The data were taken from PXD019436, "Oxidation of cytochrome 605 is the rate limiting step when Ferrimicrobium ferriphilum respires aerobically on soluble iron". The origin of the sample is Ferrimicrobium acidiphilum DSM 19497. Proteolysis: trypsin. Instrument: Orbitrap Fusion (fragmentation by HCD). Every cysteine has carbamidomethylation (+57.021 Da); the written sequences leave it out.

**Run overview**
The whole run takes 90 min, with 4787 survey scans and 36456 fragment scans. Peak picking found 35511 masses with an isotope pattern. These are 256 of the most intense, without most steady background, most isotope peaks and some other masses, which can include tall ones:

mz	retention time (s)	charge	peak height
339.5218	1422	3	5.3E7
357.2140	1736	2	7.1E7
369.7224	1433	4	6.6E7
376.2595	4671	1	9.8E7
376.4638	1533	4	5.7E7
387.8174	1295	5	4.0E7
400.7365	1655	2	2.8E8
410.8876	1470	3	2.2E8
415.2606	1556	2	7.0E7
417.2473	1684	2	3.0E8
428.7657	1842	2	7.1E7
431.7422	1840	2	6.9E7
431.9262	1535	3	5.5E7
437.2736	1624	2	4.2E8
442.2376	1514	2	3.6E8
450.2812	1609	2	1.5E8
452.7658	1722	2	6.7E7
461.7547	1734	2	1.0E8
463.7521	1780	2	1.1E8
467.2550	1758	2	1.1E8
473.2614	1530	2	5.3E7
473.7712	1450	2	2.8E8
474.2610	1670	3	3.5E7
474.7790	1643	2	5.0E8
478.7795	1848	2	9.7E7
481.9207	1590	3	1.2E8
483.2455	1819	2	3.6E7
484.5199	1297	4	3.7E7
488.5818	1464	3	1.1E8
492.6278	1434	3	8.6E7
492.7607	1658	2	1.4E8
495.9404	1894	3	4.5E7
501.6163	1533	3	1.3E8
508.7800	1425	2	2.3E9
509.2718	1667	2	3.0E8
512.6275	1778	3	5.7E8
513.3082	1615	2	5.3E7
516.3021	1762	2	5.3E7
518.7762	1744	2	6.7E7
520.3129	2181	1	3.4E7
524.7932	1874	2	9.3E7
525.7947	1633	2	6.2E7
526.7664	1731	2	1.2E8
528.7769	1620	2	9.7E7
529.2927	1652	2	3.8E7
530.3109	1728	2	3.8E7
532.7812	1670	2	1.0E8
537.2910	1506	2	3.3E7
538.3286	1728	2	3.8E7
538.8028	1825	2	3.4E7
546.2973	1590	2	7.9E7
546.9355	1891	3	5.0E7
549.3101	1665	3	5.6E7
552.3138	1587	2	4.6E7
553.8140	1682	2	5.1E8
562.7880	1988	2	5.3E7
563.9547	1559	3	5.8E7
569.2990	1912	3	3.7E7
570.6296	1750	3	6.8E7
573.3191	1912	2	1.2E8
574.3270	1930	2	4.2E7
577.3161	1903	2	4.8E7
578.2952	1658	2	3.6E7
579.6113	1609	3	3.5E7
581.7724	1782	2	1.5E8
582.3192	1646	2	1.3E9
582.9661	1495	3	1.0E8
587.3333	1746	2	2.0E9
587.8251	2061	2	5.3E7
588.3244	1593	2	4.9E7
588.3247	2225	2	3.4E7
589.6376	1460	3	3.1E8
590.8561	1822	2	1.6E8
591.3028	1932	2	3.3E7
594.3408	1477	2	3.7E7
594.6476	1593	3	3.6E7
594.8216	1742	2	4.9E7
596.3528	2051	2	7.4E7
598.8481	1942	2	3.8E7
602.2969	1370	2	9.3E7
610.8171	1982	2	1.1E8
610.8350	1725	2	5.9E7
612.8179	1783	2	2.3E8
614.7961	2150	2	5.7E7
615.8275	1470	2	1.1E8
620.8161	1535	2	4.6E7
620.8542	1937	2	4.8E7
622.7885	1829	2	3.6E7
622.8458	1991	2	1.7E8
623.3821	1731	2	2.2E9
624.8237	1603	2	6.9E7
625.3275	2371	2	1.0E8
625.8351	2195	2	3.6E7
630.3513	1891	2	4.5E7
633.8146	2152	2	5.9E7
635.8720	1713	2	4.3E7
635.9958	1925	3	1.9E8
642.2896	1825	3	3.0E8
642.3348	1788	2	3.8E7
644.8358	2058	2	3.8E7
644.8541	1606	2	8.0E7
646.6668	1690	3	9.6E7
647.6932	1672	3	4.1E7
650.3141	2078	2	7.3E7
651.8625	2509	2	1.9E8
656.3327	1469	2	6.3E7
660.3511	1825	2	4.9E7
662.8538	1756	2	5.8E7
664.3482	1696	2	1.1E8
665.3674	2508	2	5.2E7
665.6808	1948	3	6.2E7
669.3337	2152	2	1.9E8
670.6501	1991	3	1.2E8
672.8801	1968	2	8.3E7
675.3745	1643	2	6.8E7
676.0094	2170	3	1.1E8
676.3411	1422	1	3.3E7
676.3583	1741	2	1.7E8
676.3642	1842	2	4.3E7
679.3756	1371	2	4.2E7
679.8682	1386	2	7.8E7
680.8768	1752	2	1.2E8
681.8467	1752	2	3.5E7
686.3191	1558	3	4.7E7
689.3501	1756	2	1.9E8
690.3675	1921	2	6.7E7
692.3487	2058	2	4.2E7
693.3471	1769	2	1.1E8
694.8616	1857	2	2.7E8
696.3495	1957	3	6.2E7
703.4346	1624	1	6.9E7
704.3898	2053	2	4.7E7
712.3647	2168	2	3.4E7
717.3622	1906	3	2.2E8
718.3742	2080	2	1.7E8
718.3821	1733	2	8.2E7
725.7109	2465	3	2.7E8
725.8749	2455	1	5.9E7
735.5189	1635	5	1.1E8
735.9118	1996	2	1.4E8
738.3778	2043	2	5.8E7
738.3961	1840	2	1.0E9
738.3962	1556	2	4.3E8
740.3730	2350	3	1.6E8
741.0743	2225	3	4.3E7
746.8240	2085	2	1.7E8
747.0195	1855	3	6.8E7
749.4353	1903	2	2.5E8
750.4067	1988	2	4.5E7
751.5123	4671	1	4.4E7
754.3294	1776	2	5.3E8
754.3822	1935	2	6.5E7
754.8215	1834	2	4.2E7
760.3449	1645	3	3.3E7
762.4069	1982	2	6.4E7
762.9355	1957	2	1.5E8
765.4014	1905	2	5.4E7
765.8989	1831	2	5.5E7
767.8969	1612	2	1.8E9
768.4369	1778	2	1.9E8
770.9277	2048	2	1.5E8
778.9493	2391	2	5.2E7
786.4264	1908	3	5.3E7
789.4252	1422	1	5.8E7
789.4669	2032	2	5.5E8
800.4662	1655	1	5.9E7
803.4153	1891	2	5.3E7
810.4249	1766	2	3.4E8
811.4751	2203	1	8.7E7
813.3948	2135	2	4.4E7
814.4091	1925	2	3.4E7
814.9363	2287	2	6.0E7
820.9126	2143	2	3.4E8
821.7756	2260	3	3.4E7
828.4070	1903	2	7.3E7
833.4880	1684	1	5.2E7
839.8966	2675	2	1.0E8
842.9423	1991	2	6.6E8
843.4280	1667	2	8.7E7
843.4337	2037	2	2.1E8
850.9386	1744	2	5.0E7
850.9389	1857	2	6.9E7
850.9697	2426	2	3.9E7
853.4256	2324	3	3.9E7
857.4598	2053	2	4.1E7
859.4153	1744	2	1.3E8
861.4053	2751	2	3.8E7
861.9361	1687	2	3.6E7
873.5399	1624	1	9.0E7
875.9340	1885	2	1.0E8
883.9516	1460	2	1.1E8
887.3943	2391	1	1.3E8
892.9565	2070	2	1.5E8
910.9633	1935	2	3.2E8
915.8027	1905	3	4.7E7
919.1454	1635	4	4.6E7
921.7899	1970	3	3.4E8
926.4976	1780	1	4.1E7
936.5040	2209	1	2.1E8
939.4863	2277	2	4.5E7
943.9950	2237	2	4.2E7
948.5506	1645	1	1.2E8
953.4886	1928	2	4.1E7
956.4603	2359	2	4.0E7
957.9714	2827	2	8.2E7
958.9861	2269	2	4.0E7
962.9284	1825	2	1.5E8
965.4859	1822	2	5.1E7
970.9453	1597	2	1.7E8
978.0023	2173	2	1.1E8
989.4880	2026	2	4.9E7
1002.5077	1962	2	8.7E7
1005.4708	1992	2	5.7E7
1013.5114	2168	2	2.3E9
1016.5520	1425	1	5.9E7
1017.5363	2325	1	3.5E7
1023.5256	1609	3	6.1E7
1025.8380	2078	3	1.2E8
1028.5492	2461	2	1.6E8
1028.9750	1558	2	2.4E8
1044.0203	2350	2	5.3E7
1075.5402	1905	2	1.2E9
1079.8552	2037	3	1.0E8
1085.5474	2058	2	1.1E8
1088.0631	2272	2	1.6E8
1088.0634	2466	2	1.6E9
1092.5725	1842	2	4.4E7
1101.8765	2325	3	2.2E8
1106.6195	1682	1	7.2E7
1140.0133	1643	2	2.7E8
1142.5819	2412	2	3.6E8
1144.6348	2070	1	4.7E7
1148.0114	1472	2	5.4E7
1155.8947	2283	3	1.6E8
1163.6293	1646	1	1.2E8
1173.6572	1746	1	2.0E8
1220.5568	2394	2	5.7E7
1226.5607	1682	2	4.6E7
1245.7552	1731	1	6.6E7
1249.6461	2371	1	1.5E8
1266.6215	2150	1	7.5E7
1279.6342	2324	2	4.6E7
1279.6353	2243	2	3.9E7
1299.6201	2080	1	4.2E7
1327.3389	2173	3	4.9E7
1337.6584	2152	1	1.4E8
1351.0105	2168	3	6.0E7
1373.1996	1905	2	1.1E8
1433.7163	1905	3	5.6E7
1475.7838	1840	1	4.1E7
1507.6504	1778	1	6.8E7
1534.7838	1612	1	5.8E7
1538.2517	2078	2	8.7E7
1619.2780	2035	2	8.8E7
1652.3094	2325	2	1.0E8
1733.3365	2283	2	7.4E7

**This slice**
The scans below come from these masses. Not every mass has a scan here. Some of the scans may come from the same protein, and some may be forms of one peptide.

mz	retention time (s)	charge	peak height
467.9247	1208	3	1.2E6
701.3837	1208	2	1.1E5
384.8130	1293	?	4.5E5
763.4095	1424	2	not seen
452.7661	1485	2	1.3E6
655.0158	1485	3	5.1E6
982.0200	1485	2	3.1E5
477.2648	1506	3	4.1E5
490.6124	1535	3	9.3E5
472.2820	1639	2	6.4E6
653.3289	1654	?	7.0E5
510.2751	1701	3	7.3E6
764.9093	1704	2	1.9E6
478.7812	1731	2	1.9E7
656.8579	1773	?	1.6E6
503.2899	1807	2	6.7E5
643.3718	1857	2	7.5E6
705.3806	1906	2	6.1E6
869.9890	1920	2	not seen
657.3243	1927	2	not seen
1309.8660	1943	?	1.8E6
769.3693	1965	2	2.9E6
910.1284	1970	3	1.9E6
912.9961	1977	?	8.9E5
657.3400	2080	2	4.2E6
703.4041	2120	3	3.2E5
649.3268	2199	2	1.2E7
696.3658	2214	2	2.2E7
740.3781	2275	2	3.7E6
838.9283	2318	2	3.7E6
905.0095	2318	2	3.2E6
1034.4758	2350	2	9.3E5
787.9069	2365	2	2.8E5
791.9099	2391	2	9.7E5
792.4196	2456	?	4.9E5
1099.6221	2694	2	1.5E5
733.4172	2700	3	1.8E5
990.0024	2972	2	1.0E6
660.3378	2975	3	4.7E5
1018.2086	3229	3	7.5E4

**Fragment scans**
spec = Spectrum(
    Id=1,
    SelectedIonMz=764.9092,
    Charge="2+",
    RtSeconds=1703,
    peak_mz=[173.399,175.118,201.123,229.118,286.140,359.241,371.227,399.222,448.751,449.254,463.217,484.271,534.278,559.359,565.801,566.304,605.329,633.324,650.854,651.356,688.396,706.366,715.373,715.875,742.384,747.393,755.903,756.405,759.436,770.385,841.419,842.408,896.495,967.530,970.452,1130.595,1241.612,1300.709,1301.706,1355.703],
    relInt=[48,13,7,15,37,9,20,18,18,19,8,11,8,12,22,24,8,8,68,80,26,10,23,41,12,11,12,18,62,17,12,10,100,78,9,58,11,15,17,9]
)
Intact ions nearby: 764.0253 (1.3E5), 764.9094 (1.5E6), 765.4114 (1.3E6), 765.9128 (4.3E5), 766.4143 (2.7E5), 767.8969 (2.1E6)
Likeliest peptide: VEGLYAHAESIAIR
Conf.: 0.99
Source protein: Histidinol dehydrogenase (hisD, A0A0D8FRQ7)
Marked peaks:
- y1+, 175.118
- a2+, 201.123
- b2+, 229.118
- b3+, 286.140
- y3+, 359.241
- a4+, 371.227
- b4+, 399.222
- y8++, 448.751
- y8++ iso1, 449.254
- int EGLY, 463.217
- y9++, 484.271
- y5+, 559.359
- y10++, 565.801
- y10++ iso1, 566.304
- a6+, 605.329
- b6+, 633.324
- y12++, 650.854
- y12++ iso1, 651.356
- y6+, 688.396
- y13-H2O++, 706.366
- y13++, 715.373
- a7+, 742.384
- precursor-H2O++, 755.903
- precursor-NH3++, 756.405
- y7+, 759.436
- b7+, 770.385
- b8+, 841.419
- y8+, 896.495
- y9+, 967.530
- b9+, 970.452
- y10+, 1130.595
- b12+, 1241.612
- y12+, 1300.709
- y12+ iso1, 1301.706

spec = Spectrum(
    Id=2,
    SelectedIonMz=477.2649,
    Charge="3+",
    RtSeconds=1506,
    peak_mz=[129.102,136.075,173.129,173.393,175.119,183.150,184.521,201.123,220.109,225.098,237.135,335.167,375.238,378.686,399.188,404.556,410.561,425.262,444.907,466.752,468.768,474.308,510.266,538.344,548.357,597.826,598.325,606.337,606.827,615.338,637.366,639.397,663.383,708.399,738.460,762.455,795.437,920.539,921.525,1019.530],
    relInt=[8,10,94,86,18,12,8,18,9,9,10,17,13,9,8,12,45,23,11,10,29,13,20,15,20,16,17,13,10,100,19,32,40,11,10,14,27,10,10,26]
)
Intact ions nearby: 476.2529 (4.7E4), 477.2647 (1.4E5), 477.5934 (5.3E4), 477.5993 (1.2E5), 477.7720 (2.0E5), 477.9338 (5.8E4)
Likeliest peptide: TVPLSHSAYVSIR
Conf.: 0.99
Source protein: Colanic acid/biofilm transcriptional regulator (FEAC_12430, A0A0D8FVD7)
Marked peaks:
- immonium Y, 136.075
- a2+, 173.129
- y1+, 175.119
- b2+, 201.123
- int SH, 225.098
- y3+, 375.238
- y11+++, 410.561
- y8++, 466.752
- y4+, 474.308
- y9++, 510.266
- y11-H2O++, 606.337
- y11-NH3++, 606.827
- y11++, 615.338
- y5+, 637.366
- y6+, 708.399
- y7+, 795.437
- y9+, 1019.530

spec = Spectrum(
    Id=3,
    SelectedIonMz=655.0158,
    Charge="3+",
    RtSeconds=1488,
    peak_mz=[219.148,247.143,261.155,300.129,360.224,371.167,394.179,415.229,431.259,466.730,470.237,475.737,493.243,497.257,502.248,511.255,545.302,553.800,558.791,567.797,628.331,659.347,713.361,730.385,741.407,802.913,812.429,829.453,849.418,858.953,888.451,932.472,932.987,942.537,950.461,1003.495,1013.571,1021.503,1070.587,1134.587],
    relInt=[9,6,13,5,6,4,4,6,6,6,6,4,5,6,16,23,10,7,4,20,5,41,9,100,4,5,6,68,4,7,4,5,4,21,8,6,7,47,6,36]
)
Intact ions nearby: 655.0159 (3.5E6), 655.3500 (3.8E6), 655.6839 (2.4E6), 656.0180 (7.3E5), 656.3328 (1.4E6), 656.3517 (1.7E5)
Likeliest peptide: VFM(+15.99)KPETTALVANNAVNK
Conf.: 0.99
Source protein: Cyclic pyranopterin monophosphate synthase (moaC, A0A0D8FXC7)
Marked peaks:
- a2+, 219.148
- b2+, 247.143
- y2+, 261.155
- int ANN, 300.129
- y3+, 360.224
- int ANNA, 371.167
- b3+, 394.179
- y8++, 415.229
- y4+, 431.259
- b8-H2O++, 466.730
- b8++, 475.737
- b9-H2O++, 502.248
- b9++, 511.255
- y5+, 545.302
- b10-H2O++, 558.791
- b10++, 567.797
- y6+, 659.347
- y7-NH3+, 713.361
- y7+, 730.385
- y8-NH3+, 812.429
- y8+, 829.453
- b7+, 849.418
- y16++, 858.953
- y9+, 942.537
- b8+, 950.461
- b9-H2O+, 1003.495
- y10+, 1013.571
- b9+, 1021.503
- b10-CH4SO+, 1070.587
- b10+, 1134.587

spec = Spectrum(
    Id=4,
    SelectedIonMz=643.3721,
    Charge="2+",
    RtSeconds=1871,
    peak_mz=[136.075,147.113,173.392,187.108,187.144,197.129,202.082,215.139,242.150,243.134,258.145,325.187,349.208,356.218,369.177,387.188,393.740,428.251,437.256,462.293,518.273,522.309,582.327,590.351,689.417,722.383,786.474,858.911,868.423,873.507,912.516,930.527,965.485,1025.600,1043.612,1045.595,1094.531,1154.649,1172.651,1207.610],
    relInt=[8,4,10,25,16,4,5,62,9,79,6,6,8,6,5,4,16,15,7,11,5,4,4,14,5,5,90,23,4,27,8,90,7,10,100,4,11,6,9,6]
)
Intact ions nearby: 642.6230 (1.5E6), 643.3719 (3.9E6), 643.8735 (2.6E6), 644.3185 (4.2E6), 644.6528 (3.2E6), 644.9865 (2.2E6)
Likeliest peptide: LQ(+0.98)LGSPVQLTTK
Conf.: 0.99
Source protein: Uncharacterized protein (FEAC_28420, A0A0D8FT56)
Marked peaks:
- y1+, 147.113
- int PV, 197.129
- a2+, 215.139
- int QL, 242.150
- b2+, 243.134
- int LGS, 258.145
- int PVQ, 325.187
- y3+, 349.208
- b3+, 356.218
- int Q(+0.98)LGS, 387.188
- y7++, 393.740
- y8-H2O++, 428.251
- y8++, 437.256
- y4+, 462.293
- y10++, 522.309
- y5+, 590.351
- y6+, 689.417
- y7+, 786.474
- y8+, 873.507
- y9-H2O+, 912.516
- y9+, 930.527
- y10-H2O+, 1025.600
- y10+, 1043.612
- y11-H2O+, 1154.649
- y11+, 1172.651

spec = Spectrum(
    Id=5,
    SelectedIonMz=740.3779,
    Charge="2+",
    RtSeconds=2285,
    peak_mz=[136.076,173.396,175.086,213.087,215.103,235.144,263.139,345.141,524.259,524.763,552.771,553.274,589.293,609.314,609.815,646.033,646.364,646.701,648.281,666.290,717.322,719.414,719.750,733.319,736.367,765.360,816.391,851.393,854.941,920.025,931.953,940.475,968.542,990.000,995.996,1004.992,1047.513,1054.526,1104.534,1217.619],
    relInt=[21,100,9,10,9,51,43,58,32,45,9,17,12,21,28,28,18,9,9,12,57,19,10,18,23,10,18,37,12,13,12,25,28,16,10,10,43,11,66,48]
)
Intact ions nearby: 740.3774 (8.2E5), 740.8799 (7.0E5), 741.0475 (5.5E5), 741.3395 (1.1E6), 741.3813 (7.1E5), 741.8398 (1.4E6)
Likeliest peptide: YVLGPVDFADVER
Conf.: 0.99
Source protein: Orc1-like AAA ATPase domain-containing protein (FEAC_20330, A0A0D8FSQ2)
Marked peaks:
- immonium Y, 136.076
- a2+, 235.144
- b2+, 263.139
- y9++, 524.259
- y10++, 552.771
- y5+, 589.293
- y11++, 609.314
- y11++ iso1, 609.815
- y6+, 736.367
- y7+, 851.393
- y9+, 1047.513
- y10+, 1104.534
- y11+, 1217.619

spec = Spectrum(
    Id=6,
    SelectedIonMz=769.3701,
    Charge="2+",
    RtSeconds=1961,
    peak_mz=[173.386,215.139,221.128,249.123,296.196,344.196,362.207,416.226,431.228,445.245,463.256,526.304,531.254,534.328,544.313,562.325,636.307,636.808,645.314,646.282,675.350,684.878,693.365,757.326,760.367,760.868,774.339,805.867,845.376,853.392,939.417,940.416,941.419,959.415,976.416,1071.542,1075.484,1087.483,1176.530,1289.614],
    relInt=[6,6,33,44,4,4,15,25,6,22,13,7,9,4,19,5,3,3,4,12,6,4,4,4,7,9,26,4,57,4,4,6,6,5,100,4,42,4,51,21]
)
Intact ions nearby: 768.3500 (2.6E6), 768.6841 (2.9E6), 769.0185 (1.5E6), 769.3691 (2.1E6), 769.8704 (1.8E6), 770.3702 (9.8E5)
Likeliest peptide: TFLTVMAQDDGPSR
Conf.: 0.99
Source protein: Orc1-like AAA ATPase domain-containing protein (FEAC_20330, A0A0D8FSQ2)
Marked peaks:
- int LT, 215.139
- a2+, 221.128
- b2+, 249.123
- b3-H2O+, 344.196
- b3+, 362.207
- y4+, 416.226
- b4-H2O+, 445.245
- b4+, 463.256
- y5+, 531.254
- a5+, 534.328
- b5-H2O+, 544.313
- b5+, 562.325
- y12-H2O++, 636.307
- y12-H2O++ iso1, 636.808
- y12++, 645.314
- y6+, 646.282
- b6-H2O+, 675.350
- b6+, 693.365
- precursor-H2O++, 760.367
- precursor-H2O++ iso1, 760.868
- y7+, 774.339
- y8+, 845.376
- y9+, 976.416
- y10+, 1075.484
- y11+, 1176.530
- y12+, 1289.614

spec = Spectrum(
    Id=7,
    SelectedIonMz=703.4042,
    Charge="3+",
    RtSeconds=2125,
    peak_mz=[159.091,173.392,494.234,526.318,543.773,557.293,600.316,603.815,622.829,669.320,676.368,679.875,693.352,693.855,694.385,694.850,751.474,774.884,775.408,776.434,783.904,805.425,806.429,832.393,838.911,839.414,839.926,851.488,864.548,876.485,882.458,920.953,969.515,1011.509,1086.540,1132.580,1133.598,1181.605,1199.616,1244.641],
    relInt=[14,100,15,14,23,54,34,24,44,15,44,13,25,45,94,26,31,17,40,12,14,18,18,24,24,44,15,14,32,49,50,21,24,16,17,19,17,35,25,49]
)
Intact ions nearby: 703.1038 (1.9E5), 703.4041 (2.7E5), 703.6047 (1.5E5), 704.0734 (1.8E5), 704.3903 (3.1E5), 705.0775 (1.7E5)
Likeliest peptide: IGKQ(+0.98)PIILPDGVTVTIEGTR
Conf.: 0.55
Runners-up: anything else, probability 0.45
Source protein: Large ribosomal subunit protein uL6 (rplF, A0A0D8FYR3), if the peptide is right
Marked peaks:
- y12++, 622.829
- y6+, 676.368
- b7+, 751.474
- b8+, 864.548
- y8+, 876.485
- y12+, 1244.641

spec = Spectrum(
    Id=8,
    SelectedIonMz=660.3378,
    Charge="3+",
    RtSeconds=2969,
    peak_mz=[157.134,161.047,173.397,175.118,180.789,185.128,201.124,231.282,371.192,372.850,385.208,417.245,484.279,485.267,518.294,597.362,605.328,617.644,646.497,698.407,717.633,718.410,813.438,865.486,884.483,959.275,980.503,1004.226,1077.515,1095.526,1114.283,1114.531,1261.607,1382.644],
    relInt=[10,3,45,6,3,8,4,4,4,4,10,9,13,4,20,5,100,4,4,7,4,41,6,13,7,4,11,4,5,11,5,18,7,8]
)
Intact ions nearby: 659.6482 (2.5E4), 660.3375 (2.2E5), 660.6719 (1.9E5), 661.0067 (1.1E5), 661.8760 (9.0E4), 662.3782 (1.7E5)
Likeliest peptide: AIAEVLTDADDFISTLER
Conf.: 0.99
Source protein: EcoKI restriction-modification system protein HsdS (FEAC_14230, A0A0D8FWZ5)
Marked peaks:
- a2+, 157.134
- y1+, 175.118
- b2+, 185.128
- int IS, 201.124
- b4+, 385.208
- y3+, 417.245
- b5+, 484.279
- y4+, 518.294
- b6+, 597.362
- y5+, 605.328
- b7+, 698.407
- y6+, 718.410
- b8+, 813.438
- y7+, 865.486
- b9+, 884.483
- y8+, 980.503
- y9-H2O+, 1077.515
- y9+, 1095.526
- b11+, 1114.531
- b12+, 1261.607
- y12+, 1382.644

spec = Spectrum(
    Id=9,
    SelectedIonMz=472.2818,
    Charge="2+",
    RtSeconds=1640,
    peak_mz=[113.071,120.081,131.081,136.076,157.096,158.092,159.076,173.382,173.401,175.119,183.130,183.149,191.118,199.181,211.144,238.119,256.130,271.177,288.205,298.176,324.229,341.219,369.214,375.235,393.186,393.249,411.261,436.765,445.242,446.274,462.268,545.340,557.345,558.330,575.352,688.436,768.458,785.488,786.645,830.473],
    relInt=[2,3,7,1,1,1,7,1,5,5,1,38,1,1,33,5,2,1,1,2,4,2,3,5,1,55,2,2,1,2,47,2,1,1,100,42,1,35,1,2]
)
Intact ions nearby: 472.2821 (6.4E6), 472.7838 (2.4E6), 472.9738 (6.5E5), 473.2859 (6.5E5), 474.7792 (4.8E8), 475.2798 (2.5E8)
Likeliest peptide: ASPLISSLR
Conf.: 0.99
Source protein: Baseplate J-like protein (FEAC_09190, A0A0D8FY67)
Marked peaks:
- a2+, 131.081
- y1-NH3+, 158.092
- b2+, 159.076
- y1+, 175.119
- int PL-CO, 183.149
- int PL, 211.144
- b3-H2O+, 238.119
- b3+, 256.130
- y2-NH3+, 271.177
- y2+, 288.205
- int SPL, 298.176
- int PLI, 324.229
- a4+, 341.219
- b4+, 369.214
- y3+, 375.235
- y7++, 393.249
- int SPLI, 411.261
- y8++, 436.765
- y4-NH3+, 445.242
- y4+, 462.268
- y5-H2O+, 557.345
- y5-NH3+, 558.330
- y5+, 575.352
- y6+, 688.436
- y7-NH3+, 768.458
- y7+, 785.488

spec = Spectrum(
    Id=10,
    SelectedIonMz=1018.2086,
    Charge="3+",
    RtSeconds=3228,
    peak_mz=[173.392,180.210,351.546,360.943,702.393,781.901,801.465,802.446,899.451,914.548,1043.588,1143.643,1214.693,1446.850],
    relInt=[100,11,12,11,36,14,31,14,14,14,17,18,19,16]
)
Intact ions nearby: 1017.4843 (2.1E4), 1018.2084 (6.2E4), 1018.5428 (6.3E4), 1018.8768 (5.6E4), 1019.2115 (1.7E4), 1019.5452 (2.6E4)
Likeliest peptide: ITPADVAHLQNSVTDYLATQLVPW(+31.99)LVR
Conf.: 0.35
Runners-up: anything else, probability 0.65
Source protein: Acyl-homoserine lactone acylase QuiP (quiP, A0A0D8FX35), if the peptide is right
Marked peaks:
- y5+, 702.393
- b15++, 781.901
- y6+, 801.465
- y7+, 914.548
- y9+, 1143.643
- y10+, 1214.693

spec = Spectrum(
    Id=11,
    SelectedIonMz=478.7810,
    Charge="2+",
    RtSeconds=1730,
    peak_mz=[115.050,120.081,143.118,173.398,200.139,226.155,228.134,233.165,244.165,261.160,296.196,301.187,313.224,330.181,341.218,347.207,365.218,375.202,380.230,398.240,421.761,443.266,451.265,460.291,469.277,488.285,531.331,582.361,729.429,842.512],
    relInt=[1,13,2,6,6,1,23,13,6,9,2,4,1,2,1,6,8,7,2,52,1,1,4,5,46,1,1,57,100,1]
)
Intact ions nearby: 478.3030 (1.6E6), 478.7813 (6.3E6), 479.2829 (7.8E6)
Likeliest peptide: GGIFLAPGPK
Conf.: 0.99
Source protein: NAD dependent epimerase/dehydratase family protein (FEAC_21240, A0A0D8FSM1)
Marked peaks:
- b2+, 115.050
- immonium F, 120.081
- a3+, 200.139
- y2-H2O+, 226.155
- b3+, 228.134
- int IF-CO, 233.165
- y2+, 244.165
- int IF, 261.160
- y3+, 301.187
- a4+, 347.207
- y7++, 365.218
- b4+, 375.202
- y4-H2O+, 380.230
- y4+, 398.240
- y8++, 421.761
- a5+, 460.291
- y5+, 469.277
- b5+, 488.285
- y6+, 582.361
- y7+, 729.429
- y8+, 842.512

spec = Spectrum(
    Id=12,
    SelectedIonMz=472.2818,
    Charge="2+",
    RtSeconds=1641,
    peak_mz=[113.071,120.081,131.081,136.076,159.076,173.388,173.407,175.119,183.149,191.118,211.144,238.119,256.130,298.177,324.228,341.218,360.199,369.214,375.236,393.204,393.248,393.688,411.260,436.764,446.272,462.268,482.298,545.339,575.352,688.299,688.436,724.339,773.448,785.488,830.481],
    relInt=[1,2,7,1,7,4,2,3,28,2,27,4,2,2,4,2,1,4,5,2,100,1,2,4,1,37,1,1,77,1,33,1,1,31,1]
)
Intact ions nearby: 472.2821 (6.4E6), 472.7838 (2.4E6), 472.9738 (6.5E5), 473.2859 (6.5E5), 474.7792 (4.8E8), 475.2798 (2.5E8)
Same precursor as scan 9 and at about the same time. Shared peaks include that scan's y1+, y3+, y4+, y5+, y6+, y7+, y7++ and y8++.
Likeliest peptide: ASPLISSLR
Conf.: 0.99
Source protein: Baseplate J-like protein (FEAC_09190, A0A0D8FY67)
Marked peaks:
- a2+, 131.081
- b2+, 159.076
- y1+, 175.119
- int PL-CO, 183.149
- int PL, 211.144
- b3-H2O+, 238.119
- b3+, 256.130
- int SPL, 298.177
- int PLI, 324.228
- a4+, 341.218
- b4+, 369.214
- y3+, 375.236
- y7++, 393.248
- int SPLI, 411.260
- y8++, 436.764
- y4+, 462.268
- b5+, 482.298
- y5+, 575.352
- y6+, 688.436
- y7+, 785.488

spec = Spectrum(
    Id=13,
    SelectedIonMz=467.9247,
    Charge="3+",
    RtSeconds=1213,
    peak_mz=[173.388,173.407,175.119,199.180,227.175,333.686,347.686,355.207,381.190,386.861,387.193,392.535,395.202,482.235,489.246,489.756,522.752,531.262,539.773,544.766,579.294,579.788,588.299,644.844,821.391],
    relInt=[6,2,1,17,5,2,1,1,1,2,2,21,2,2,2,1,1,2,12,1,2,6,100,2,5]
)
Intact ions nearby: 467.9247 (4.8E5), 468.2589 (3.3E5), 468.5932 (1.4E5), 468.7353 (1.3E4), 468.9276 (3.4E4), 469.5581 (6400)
Likeliest peptide: LLPTRPNQSGYR
Conf.: 0.99
Source protein: Baseplate J-like protein (FEAC_09190, A0A0D8FY67)
Marked peaks:
- y1+, 175.119
- a2+, 199.180
- b2+, 227.175
- int PTR, 355.207
- y10+++, 392.535
- y3+, 395.202
- y4+, 482.235
- y8++, 489.246
- y9-NH3++, 531.262
- y9++, 539.773
- y10-H2O++, 579.294
- y10-NH3++, 579.788
- y10++, 588.299
- y11++, 644.844
- y7+, 821.391

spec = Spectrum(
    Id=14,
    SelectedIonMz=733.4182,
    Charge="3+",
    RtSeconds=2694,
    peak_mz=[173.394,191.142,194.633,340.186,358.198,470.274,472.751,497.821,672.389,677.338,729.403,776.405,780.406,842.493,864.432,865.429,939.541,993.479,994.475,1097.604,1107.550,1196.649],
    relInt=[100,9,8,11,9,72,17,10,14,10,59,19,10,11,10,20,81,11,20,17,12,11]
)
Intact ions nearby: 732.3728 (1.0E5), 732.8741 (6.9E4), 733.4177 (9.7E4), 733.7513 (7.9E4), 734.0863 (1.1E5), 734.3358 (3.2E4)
Likeliest peptide: LLPLTAM(+15.99)FVVSAPLGAALNQR
Conf.: 0.90
Source protein: Multidrug resistance protein Stp (stp1, A0A0D8FU50)
Marked peaks:
- y9++, 470.274
- y6+, 672.389
- int PLTAM(+15.99)F, 677.338
- y7+, 729.403
- y8+, 842.493
- y9+, 939.541
- y11+, 1097.604

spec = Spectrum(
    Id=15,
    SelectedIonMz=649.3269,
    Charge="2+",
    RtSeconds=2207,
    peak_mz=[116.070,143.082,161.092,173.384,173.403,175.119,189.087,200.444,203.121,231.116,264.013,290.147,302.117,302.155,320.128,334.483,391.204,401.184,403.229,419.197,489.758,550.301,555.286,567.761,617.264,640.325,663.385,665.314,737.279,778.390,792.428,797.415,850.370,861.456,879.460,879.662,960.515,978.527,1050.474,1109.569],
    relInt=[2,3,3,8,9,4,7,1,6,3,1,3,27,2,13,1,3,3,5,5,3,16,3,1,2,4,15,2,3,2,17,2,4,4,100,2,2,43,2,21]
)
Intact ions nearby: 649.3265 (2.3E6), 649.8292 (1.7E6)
Likeliest peptide: STMVSEIFLDR
Conf.: 0.99
Source protein: 1,4-dihydroxy-2-naphthoyl-CoA synthase (menB2, A0A0D8FPT0)
Marked peaks:
- a2+, 161.092
- y1+, 175.119
- b2+, 189.087
- int MV-CO, 203.121
- int MV, 231.116
- y2+, 290.147
- b3-H2O+, 302.117
- b3+, 320.128
- a4+, 391.204
- b4-H2O+, 401.184
- y3+, 403.229
- b4+, 419.197
- y4+, 550.301
- y9++, 555.286
- b6-H2O+, 617.264
- precursor-H2O++, 640.325
- y5+, 663.385
- y6+, 792.428
- y7-H2O+, 861.456
- y7+, 879.460
- y8-H2O+, 960.515
- y8+, 978.527
- y9+, 1109.569

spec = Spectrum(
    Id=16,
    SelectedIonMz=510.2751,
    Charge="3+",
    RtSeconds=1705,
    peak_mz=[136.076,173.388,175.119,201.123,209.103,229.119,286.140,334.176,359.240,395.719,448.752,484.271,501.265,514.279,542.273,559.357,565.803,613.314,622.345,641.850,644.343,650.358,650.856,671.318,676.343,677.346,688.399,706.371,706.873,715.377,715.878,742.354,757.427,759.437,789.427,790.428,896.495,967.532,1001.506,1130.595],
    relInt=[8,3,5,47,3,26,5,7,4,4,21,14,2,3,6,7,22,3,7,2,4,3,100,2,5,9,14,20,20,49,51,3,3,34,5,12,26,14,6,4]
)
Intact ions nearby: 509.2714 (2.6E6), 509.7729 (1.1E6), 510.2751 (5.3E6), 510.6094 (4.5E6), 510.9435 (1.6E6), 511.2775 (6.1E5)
The same neutral mass as scan 1, in a different charge state and at about the same time. The peaks in common include scan 1's y8+, y8++, y9+, y9++, y10+, y10++, y12++ and y13++.
Likeliest peptide: VEGLYAHAESIAIR
Conf.: 0.99
Source protein: Histidinol dehydrogenase (hisD, A0A0D8FRQ7)
Marked peaks:
- immonium Y, 136.076
- y1+, 175.119
- a2+, 201.123
- int AH, 209.103
- b2+, 229.119
- b3+, 286.140
- int GLY, 334.176
- y3+, 359.240
- y8++, 448.752
- y9++, 484.271
- y5+, 559.357
- y10++, 565.803
- y11++, 622.345
- y12-H2O++, 641.850
- y12++, 650.856
- y6+, 688.399
- y13-H2O++, 706.371
- y13-H2O++ iso1, 706.873
- y13++, 715.377
- y13++ iso1, 715.878
- y7+, 759.437
- y8+, 896.495
- y9+, 967.532
- y10+, 1130.595

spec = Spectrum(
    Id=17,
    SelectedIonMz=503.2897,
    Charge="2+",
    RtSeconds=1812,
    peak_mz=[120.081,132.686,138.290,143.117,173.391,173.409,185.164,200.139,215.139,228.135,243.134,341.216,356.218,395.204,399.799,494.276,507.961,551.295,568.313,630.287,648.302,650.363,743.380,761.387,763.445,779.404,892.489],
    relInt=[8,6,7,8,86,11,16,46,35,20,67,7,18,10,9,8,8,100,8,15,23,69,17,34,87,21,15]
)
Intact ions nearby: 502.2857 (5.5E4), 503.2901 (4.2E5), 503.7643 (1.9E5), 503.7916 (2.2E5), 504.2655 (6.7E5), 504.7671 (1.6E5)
Likeliest peptide: LEIVGVGYR
Conf.: 0.99
Source protein: Large ribosomal subunit protein uL6 (rplF, A0A0D8FYR3)
Marked peaks:
- a2+, 215.139
- b2+, 243.134
- b3+, 356.218
- y3+, 395.204
- y4+, 494.276
- y5+, 551.295
- y6+, 650.363
- y7+, 763.445
- y8+, 892.489

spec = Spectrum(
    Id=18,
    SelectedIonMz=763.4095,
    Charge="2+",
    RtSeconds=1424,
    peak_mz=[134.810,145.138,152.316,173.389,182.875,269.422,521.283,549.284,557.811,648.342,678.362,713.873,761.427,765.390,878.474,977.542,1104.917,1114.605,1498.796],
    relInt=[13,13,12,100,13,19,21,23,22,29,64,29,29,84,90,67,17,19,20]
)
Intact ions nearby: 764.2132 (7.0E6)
Likeliest peptide: VAGPSHVLPTYGTAR
Conf.: 0.90
Source protein: Histidinol dehydrogenase (hisD, A0A0D8FRQ7)
Marked peaks:
- a6+, 521.283
- b6+, 549.284
- y10++, 557.811
- b7+, 648.342
- y13++, 678.362
- y14++, 713.873
- b8+, 761.427
- y7+, 765.390
- y8+, 878.474
- y9+, 977.542
- y10+, 1114.605

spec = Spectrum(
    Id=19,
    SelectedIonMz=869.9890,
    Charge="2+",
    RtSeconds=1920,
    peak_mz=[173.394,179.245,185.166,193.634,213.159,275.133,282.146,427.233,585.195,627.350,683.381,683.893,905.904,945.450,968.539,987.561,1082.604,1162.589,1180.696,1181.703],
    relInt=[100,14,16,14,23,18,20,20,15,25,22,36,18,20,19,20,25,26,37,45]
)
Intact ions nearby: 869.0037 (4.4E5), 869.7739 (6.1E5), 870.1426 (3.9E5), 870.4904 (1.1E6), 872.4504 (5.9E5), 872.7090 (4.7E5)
Likeliest peptide: LVVQGVDKELVGQVAAN
Conf.: 0.90
Source protein: Large ribosomal subunit protein uL6 (rplF, A0A0D8FYR3)
Marked peaks:
- a2+, 185.166
- b2+, 213.159
- y3+, 275.133
- b13++, 683.381
- b9+, 968.539
- b11+, 1180.696
- b11+ iso1, 1181.703

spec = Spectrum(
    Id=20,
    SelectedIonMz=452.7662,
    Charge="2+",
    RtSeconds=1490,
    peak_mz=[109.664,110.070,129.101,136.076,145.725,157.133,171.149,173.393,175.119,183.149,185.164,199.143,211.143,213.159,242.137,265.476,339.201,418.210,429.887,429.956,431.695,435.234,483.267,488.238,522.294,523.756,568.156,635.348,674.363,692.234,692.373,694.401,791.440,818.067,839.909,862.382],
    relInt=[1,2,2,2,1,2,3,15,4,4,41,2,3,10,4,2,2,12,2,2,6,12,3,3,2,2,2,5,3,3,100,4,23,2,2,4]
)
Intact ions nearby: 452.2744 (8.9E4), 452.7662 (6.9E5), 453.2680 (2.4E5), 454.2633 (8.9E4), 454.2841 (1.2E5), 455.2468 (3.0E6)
Likeliest peptide: IVGSIPYR
Conf.: 0.99
Source protein: Acyl-homoserine lactone acylase QuiP (quiP, A0A0D8FX35)
Marked peaks:
- immonium Y, 136.076
- y1+, 175.119
- int IP-CO, 183.149
- a2+, 185.164
- int IP, 211.143
- b2+, 213.159
- b4-H2O+, 339.201
- y3-NH3+, 418.210
- y3+, 435.234
- y5+, 635.348
- y6-H2O+, 674.363
- y6+, 692.373
- y7+, 791.440

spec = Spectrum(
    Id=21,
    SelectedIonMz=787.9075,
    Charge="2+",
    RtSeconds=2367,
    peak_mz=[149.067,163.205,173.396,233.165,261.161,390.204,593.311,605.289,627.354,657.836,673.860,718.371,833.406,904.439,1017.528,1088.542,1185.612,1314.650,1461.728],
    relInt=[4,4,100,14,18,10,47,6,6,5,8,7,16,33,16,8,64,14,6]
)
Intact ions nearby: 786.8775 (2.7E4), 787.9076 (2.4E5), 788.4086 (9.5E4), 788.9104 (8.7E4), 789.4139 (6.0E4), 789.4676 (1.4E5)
Likeliest peptide: IFEPALADLSDIDR
Conf.: 0.99
Source protein: Orc1-like AAA ATPase domain-containing protein (FEAC_20330, A0A0D8FSQ2)
Marked peaks:
- a2+, 233.165
- b2+, 261.161
- b3+, 390.204
- y11++, 593.311
- y5+, 605.289
- y12++, 657.836
- y6+, 718.371
- y7+, 833.406
- y8+, 904.439
- y9+, 1017.528
- y10+, 1088.542
- y11+, 1185.612
- y12+, 1314.650
- y13+, 1461.728

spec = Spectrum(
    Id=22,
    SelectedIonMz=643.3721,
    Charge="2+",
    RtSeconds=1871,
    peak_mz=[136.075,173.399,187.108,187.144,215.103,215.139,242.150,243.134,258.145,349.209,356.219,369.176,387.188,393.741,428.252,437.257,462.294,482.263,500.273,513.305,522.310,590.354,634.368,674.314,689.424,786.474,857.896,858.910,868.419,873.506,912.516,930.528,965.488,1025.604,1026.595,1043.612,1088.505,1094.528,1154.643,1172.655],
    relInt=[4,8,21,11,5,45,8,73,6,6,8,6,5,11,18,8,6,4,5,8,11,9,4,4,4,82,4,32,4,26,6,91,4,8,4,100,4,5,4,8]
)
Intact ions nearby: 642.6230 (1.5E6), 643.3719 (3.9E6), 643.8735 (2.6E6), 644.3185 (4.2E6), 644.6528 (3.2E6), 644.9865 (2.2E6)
Same precursor as scan 4 and at about the same time. The peaks in common include scan 4's y7+, y7++, y8+, y8++, y9+, y10+, y10++ and y11+.
Likeliest peptide: LQ(+0.98)LGSPVQLTTK
Conf.: 0.99
Source protein: Uncharacterized protein (FEAC_28420, A0A0D8FT56)
Marked peaks:
- a2+, 215.139
- int QL, 242.150
- b2+, 243.134
- int LGS, 258.145
- y3+, 349.209
- b3+, 356.219
- int Q(+0.98)LGS, 387.188
- y7++, 393.741
- y8-H2O++, 428.252
- y8++, 437.257
- y4+, 462.294
- b5-H2O+, 482.263
- b5+, 500.273
- y10-H2O++, 513.305
- y10++, 522.310
- y5+, 590.354
- precursor-H2O++, 634.368
- y6+, 689.424
- y7+, 786.474
- y8+, 873.506
- y9-H2O+, 912.516
- y9+, 930.528
- y10-H2O+, 1025.604
- y10-NH3+, 1026.595
- y10+, 1043.612
- y11-H2O+, 1154.643
- y11+, 1172.655

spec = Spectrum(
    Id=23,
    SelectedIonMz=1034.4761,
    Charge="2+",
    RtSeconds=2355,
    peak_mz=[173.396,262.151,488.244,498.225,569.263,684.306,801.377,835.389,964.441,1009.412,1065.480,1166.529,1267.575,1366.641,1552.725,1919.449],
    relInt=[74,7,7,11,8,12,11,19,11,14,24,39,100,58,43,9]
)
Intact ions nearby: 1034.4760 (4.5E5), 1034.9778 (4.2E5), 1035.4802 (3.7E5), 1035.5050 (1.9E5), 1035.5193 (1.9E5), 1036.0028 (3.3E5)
Likeliest peptide: EGESLWVTTTEGAQMWSR
Conf.: 0.90
Source protein: Baseplate J-like protein (FEAC_09190, A0A0D8FY67)
Marked peaks:
- y2+, 262.151
- b5-H2O+, 498.225
- b6-H2O+, 684.306
- b7+, 801.377
- y7+, 835.389
- y9+, 1065.480
- y10+, 1166.529
- y11+, 1267.575
- y12+, 1366.641
- y13+, 1552.725

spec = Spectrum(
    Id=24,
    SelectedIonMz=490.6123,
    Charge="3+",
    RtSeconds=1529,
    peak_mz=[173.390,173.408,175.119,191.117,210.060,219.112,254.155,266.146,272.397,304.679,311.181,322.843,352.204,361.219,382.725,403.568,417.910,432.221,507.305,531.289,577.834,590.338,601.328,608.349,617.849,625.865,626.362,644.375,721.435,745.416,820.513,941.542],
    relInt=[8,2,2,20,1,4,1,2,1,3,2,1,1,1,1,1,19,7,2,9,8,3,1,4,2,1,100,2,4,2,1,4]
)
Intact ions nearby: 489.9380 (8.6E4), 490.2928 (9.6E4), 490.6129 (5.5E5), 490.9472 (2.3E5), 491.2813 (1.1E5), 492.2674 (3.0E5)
Likeliest peptide: AFPGRPVTIVQQ(+0.98)R
Conf.: 0.55
Runners-up: AFPGRPVTIVQ(+0.98)QR, probability 0.45
Source protein: Baseplate J-like protein (FEAC_09190, A0A0D8FY67)
Marked peaks for the first candidate:
- y1+, 175.119
- a2+, 191.117
- b2+, 219.112
- y4++, 266.146
- int PGR, 311.181
- y11+++, 417.910
- y3+, 432.221
- int PGRPV, 507.305
- y4+, 531.289
- y10++, 577.834
- int PGRPVT, 608.349
- y11-NH3++, 617.849
- y11++, 626.362
- y5+, 644.375
- y6+, 745.416
- y8+, 941.542

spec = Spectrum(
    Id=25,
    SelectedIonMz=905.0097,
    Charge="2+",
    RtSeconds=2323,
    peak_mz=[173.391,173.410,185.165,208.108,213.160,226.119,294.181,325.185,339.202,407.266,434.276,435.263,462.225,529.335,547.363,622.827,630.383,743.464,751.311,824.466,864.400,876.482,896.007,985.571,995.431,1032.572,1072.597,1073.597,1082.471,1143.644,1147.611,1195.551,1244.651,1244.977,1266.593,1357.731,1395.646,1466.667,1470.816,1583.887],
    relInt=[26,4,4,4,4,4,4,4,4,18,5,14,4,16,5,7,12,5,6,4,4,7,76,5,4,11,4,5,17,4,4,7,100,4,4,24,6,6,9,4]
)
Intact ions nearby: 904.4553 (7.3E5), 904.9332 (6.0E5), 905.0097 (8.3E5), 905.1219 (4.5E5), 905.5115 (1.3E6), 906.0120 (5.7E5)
Likeliest peptide: QPIILPDGVTVTIEGTR
Conf.: 0.99
Source protein: Large ribosomal subunit protein uL6 (rplF, A0A0D8FYR3)
Marked peaks:
- b2-H2O+, 208.108
- b2+, 226.119
- b3+, 339.202
- b4-H2O+, 434.276
- b4-NH3+, 435.263
- y4+, 462.225
- b5-H2O+, 547.363
- y12++, 622.827
- y8+, 876.482
- precursor-H2O++, 896.007
- y10+, 1032.572
- y11+, 1147.611
- y12+, 1244.651
- y13+, 1357.731
- y14+, 1470.816
- y15+, 1583.887

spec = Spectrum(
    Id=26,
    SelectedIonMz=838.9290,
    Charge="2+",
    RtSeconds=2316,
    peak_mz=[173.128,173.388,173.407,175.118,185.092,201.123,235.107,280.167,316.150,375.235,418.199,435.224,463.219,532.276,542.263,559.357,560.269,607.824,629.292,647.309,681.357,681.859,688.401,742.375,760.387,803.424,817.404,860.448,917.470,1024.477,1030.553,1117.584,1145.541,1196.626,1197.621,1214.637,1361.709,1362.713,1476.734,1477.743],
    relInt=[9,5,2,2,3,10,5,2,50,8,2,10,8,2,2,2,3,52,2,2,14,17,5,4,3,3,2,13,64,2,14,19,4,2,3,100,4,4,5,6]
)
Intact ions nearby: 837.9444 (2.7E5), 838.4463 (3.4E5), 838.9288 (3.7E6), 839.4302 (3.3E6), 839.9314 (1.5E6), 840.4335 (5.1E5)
Likeliest peptide: SLDFPSIGGDEAISLR
Conf.: 0.99
Source protein: DinB superfamily protein (FEAC_18290, A0A0D8FW37)
Marked peaks:
- a2+, 173.128
- y1+, 175.118
- int PS, 185.092
- b2+, 201.123
- b3+, 316.150
- y3+, 375.235
- a4+, 435.224
- b4+, 463.219
- a5+, 532.276
- b5-H2O+, 542.263
- y5+, 559.357
- b5+, 560.269
- y12++, 607.824
- b6-H2O+, 629.292
- b6+, 647.309
- y13++, 681.357
- y13++ iso1, 681.859
- y6+, 688.401
- b7-H2O+, 742.375
- b7+, 760.387
- y7+, 803.424
- b8+, 817.404
- y8+, 860.448
- y9+, 917.470
- y10+, 1030.553
- y11+, 1117.584
- y12-H2O+, 1196.626
- y12-NH3+, 1197.621
- y12+, 1214.637
- y13+, 1361.709
- y13+ iso1, 1362.713
- y14+, 1476.734
- y14+ iso1, 1477.743

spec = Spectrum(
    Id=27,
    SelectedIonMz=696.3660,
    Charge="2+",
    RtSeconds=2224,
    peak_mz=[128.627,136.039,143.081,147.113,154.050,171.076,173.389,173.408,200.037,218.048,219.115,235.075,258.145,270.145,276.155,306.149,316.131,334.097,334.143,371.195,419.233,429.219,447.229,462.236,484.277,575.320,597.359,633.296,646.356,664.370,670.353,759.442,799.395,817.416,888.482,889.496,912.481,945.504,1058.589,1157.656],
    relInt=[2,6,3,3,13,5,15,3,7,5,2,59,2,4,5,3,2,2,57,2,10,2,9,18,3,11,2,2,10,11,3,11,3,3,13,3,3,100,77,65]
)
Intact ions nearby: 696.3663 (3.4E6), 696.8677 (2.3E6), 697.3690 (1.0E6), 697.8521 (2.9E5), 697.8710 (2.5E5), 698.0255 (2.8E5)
Likeliest peptide: SM(+15.99)VIGELALWEK
Conf.: 0.99
Source protein: Cyclic pyranopterin monophosphate synthase (moaC, A0A0D8FXC7)
Marked peaks:
- y1+, 147.113
- b2-CH4SO+, 171.076
- b2+, 235.075
- y2-H2O+, 258.145
- b3-CH4SO+, 270.145
- y2+, 276.155
- a3+, 306.149
- b3-H2O+, 316.131
- b3+, 334.143
- int GELA, 371.195
- a4+, 419.233
- b4-H2O+, 429.219
- b4+, 447.229
- y3+, 462.236
- y4+, 575.320
- b6+, 633.296
- y5+, 646.356
- precursor-CH4SO++, 664.370
- y6+, 759.442
- b8-H2O+, 799.395
- b8+, 817.416
- y7+, 888.482
- b9-H2O+, 912.481
- y8+, 945.504
- y9+, 1058.589
- y10+, 1157.656

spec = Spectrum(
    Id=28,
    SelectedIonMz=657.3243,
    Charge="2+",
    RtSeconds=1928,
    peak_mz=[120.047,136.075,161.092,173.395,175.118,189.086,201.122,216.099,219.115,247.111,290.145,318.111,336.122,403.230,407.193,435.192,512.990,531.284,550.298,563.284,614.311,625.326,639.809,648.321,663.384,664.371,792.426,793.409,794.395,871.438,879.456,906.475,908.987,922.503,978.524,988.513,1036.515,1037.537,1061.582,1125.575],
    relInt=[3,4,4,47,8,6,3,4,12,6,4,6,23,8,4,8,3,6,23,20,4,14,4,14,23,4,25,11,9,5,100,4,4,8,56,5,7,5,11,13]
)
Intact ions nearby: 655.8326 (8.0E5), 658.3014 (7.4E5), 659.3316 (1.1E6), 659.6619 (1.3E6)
Against scan 15, the neutral mass is about 15.99 Da heavier. Recurring here: scan 15's y1+, y2+, y3+, y4+, y5+, y6+, y7+ and y8+. Shifted by that mass, divided by the ion's charge: that scan's b3+ to 336.122, b4+ to 435.192, y9++ to 563.284.
Likeliest peptide: STM(+15.99)VSEIFLDR
Conf.: 0.99
Source protein: 1,4-dihydroxy-2-naphthoyl-CoA synthase (menB2, A0A0D8FPT0)
Marked peaks:
- a2+, 161.092
- y1+, 175.118
- b2+, 189.086
- int M(+15.99)V-CO, 219.115
- int M(+15.99)V, 247.111
- y2+, 290.145
- b3-H2O+, 318.111
- b3+, 336.122
- y3+, 403.230
- a4+, 407.193
- b4+, 435.192
- y9-CH4SO++, 531.284
- y4+, 550.298
- y9++, 563.284
- precursor-CH4SO++, 625.326
- precursor-H2O++, 648.321
- y5+, 663.384
- y6+, 792.426
- y7+, 879.456
- y8+, 978.524

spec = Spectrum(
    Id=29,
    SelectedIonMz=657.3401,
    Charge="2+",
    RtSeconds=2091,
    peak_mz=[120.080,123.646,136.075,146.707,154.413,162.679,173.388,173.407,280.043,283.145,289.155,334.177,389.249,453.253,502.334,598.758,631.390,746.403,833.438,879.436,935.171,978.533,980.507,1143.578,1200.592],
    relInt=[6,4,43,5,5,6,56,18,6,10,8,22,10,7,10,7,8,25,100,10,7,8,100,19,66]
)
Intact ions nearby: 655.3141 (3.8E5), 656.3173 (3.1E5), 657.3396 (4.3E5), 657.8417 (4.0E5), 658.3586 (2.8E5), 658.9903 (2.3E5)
Likeliest peptide: IGYFSDELITR
Conf.: 0.99
Source protein: Putative ABC transporter ATP-binding protein YlmA (ylmA, A0A0D8FRX3)
Marked peaks:
- immonium F, 120.080
- immonium Y, 136.075
- b3+, 334.177
- y3+, 389.249
- y4+, 502.334
- y6+, 746.403
- y7+, 833.438
- y8+, 980.507
- y9+, 1143.578
- y10+, 1200.592

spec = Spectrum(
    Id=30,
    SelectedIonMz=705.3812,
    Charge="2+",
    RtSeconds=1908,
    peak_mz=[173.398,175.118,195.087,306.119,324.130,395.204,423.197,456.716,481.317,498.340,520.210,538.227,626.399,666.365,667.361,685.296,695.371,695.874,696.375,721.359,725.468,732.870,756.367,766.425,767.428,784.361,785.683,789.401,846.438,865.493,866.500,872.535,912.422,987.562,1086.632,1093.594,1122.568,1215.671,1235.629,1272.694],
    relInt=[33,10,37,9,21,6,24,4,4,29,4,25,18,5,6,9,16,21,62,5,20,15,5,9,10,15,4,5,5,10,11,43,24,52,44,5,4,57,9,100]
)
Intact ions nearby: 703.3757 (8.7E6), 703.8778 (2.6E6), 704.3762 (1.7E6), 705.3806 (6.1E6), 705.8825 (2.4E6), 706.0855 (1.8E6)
Likeliest peptide: HGEVDFVQPLLR
Conf.: 0.99
Source protein: Orc1-like AAA ATPase domain-containing protein (FEAC_20330, A0A0D8FSQ2)
Marked peaks:
- y1+, 175.118
- b2+, 195.087
- b3-H2O+, 306.119
- b3+, 324.130
- a4+, 395.204
- b4+, 423.197
- b8++, 456.716
- y4-NH3+, 481.317
- y4+, 498.340
- b5-H2O+, 520.210
- b5+, 538.227
- y5+, 626.399
- b6+, 685.296
- precursor-H2O++, 696.375
- y6+, 725.468
- a7+, 756.367
- b7+, 784.361
- y7+, 872.535
- b8+, 912.422
- y8+, 987.562
- y9+, 1086.632
- b10+, 1122.568
- y10+, 1215.671
- b11+, 1235.629
- y11+, 1272.694

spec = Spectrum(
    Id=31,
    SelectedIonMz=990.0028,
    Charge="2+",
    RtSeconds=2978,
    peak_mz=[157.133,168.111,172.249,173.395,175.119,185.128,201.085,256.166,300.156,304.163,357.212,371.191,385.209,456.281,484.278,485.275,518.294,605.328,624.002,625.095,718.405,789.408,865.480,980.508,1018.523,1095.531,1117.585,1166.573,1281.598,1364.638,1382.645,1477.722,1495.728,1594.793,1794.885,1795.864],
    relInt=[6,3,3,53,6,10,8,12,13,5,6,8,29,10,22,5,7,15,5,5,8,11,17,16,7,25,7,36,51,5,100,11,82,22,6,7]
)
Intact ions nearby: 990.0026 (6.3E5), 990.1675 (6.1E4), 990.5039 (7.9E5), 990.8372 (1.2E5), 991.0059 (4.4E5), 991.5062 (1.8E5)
The same neutral mass as scan 8, in a different charge state and at about the same time. The peaks in common include scan 8's y1+, y4+, y5+, y6+, y7+, y8+, y9+ and y12+.
Likeliest peptide: AIAEVLTDADDFISTLER
Conf.: 0.99
Source protein: EcoKI restriction-modification system protein HsdS (FEAC_14230, A0A0D8FWZ5)
Marked peaks:
- a2+, 157.133
- y1+, 175.119
- b2+, 185.128
- int AE, 201.085
- b3+, 256.166
- int AEV, 300.156
- y2+, 304.163
- a4+, 357.212
- b4+, 385.209
- a5+, 456.281
- b5+, 484.278
- y4+, 518.294
- y5+, 605.328
- y6+, 718.405
- y7+, 865.480
- y8+, 980.508
- y9+, 1095.531
- y10+, 1166.573
- y11+, 1281.598
- y12-H2O+, 1364.638
- y12+, 1382.645
- y13-H2O+, 1477.722
- y13+, 1495.728
- y14+, 1594.793
- y16+, 1794.885

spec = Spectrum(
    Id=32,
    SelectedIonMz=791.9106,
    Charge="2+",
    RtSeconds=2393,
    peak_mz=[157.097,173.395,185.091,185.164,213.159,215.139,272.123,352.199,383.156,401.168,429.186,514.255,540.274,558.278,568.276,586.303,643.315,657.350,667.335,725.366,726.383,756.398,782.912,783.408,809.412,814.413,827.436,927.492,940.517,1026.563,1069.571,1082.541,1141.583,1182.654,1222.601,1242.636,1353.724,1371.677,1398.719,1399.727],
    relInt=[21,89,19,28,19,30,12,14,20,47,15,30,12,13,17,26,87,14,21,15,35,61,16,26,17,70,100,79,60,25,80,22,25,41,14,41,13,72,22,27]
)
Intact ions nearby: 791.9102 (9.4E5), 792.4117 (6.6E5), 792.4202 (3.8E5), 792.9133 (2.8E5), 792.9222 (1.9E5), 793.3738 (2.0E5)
Likeliest peptide: SPSEIELALGFSHPV
Conf.: 0.99
Source protein: Large ribosomal subunit protein uL6 (rplF, A0A0D8FYR3)
Marked peaks:
- a2+, 157.097
- b2+, 185.091
- y2+, 215.139
- b3+, 272.123
- y3+, 352.199
- b4-H2O+, 383.156
- b4+, 401.168
- int GFSH, 429.186
- b5+, 514.255
- y5+, 586.303
- y6+, 643.315
- y7+, 756.398
- precursor-H2O++, 782.912
- precursor-NH3++, 783.408
- b8-H2O+, 809.412
- y8+, 827.436
- y9+, 940.517
- y10+, 1069.571
- y11+, 1182.654
- y13+, 1398.719
- y13+ iso1, 1399.727

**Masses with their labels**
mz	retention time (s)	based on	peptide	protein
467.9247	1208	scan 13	LLPTRPNQSGYR	Baseplate J-like protein (A0A0D8FY67)
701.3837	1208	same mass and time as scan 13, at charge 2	LLPTRPNQSGYR	Baseplate J-like protein (A0A0D8FY67)
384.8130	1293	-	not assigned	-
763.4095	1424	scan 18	VAGPSHVLPTYGTAR	hisD
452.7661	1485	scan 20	IVGSIPYR	quiP
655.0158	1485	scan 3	VFM(+15.99)KPETTALVANNAVNK	moaC
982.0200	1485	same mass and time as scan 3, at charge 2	VFM(+15.99)KPETTALVANNAVNK	moaC
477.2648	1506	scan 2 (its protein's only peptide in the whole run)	TVPLSHSAYVSIR	Colanic acid/biofilm transcriptional regulator (A0A0D8FVD7) (rests on one peptide)
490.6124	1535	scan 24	AFPGRPVTIVQQ(+0.98)R (site uncertain)	Baseplate J-like protein (A0A0D8FY67)
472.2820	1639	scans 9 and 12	ASPLISSLR	Baseplate J-like protein (A0A0D8FY67)
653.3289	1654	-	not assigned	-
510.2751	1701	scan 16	VEGLYAHAESIAIR	hisD
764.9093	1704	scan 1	VEGLYAHAESIAIR	hisD
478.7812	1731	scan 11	GGIFLAPGPK	NAD dependent epimerase/dehydratase family protein (A0A0D8FSM1)
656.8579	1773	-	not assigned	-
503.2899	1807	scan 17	LEIVGVGYR	rplF
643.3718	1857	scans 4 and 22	LQ(+0.98)LGSPVQLTTK	Uncharacterized protein (A0A0D8FT56)
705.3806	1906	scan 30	HGEVDFVQPLLR	Orc1-like AAA ATPase domain-containing protein (A0A0D8FSQ2)
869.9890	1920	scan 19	LVVQGVDKELVGQVAAN	rplF
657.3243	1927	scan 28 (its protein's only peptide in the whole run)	STM(+15.99)VSEIFLDR	menB2 (rests on one peptide)
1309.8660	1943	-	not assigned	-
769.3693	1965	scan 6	TFLTVMAQDDGPSR	Orc1-like AAA ATPase domain-containing protein (A0A0D8FSQ2)
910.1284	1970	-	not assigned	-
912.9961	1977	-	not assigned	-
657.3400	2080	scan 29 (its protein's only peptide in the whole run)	IGYFSDELITR	ylmA (rests on one peptide)
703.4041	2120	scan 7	IGKQ(+0.98)PIILPDGVTVTIEGTR (uncertain)	rplF, if the peptide is right
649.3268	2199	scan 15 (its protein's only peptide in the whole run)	STMVSEIFLDR	menB2 (rests on one peptide)
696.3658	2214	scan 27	SM(+15.99)VIGELALWEK	moaC
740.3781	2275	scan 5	YVLGPVDFADVER	Orc1-like AAA ATPase domain-containing protein (A0A0D8FSQ2)
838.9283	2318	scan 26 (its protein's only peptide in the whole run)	SLDFPSIGGDEAISLR	DinB superfamily protein (A0A0D8FW37) (rests on one peptide)
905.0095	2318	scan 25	QPIILPDGVTVTIEGTR	rplF
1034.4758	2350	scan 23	EGESLWVTTTEGAQMWSR	Baseplate J-like protein (A0A0D8FY67)
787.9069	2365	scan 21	IFEPALADLSDIDR	Orc1-like AAA ATPase domain-containing protein (A0A0D8FSQ2)
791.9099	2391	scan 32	SPSEIELALGFSHPV	rplF
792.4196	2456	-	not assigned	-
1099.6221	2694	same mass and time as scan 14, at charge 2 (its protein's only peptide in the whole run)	LLPLTAM(+15.99)FVVSAPLGAALNQR	stp1 (rests on one peptide)
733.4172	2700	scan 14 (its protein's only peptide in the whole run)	LLPLTAM(+15.99)FVVSAPLGAALNQR	stp1 (rests on one peptide)
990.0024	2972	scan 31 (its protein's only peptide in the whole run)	AIAEVLTDADDFISTLER	EcoKI restriction-modification system protein HsdS (A0A0D8FWZ5) (rests on one peptide)
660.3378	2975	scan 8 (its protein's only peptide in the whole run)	AIAEVLTDADDFISTLER	EcoKI restriction-modification system protein HsdS (A0A0D8FWZ5) (rests on one peptide)
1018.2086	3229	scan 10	ITPADVAHLQNSVTDYLATQLVPW(+31.99)LVR (only a guess)	quiP, if the peptide is right

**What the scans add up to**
- Scans 1, 16 and 18: 2 peptides of Histidinol dehydrogenase (hisD, A0A0D8FRQ7). These scans cover residues 372-386 and 423-436 of its 439 residues.
- Scans 3 and 27: 2 peptides of Cyclic pyranopterin monophosphate synthase (moaC, A0A0D8FXC7). These scans cover residues 36-53 and 136-147 of its 161 residues.
- Scans 5, 6, 21 and 30: 4 peptides of Orc1-like AAA ATPase domain-containing protein (FEAC_20330, A0A0D8FSQ2). These scans cover residues 209-221, 290-317 and 350-361 of its 398 residues.
- Scans 9, 12, 13, 23 and 24: 4 peptides of Baseplate J-like protein (FEAC_09190, A0A0D8FY67). These scans cover residues 262-282, 326-343 and 551-563 of its 649 residues.
- Scans 17, 19, 25 and 32: 4 peptides of Large ribosomal subunit protein uL6 (rplF, A0A0D8FYR3). These scans cover residues 7-23, 87-95, 100-114 and 132-148 of its 179 residues. Scan 7 may belong here too.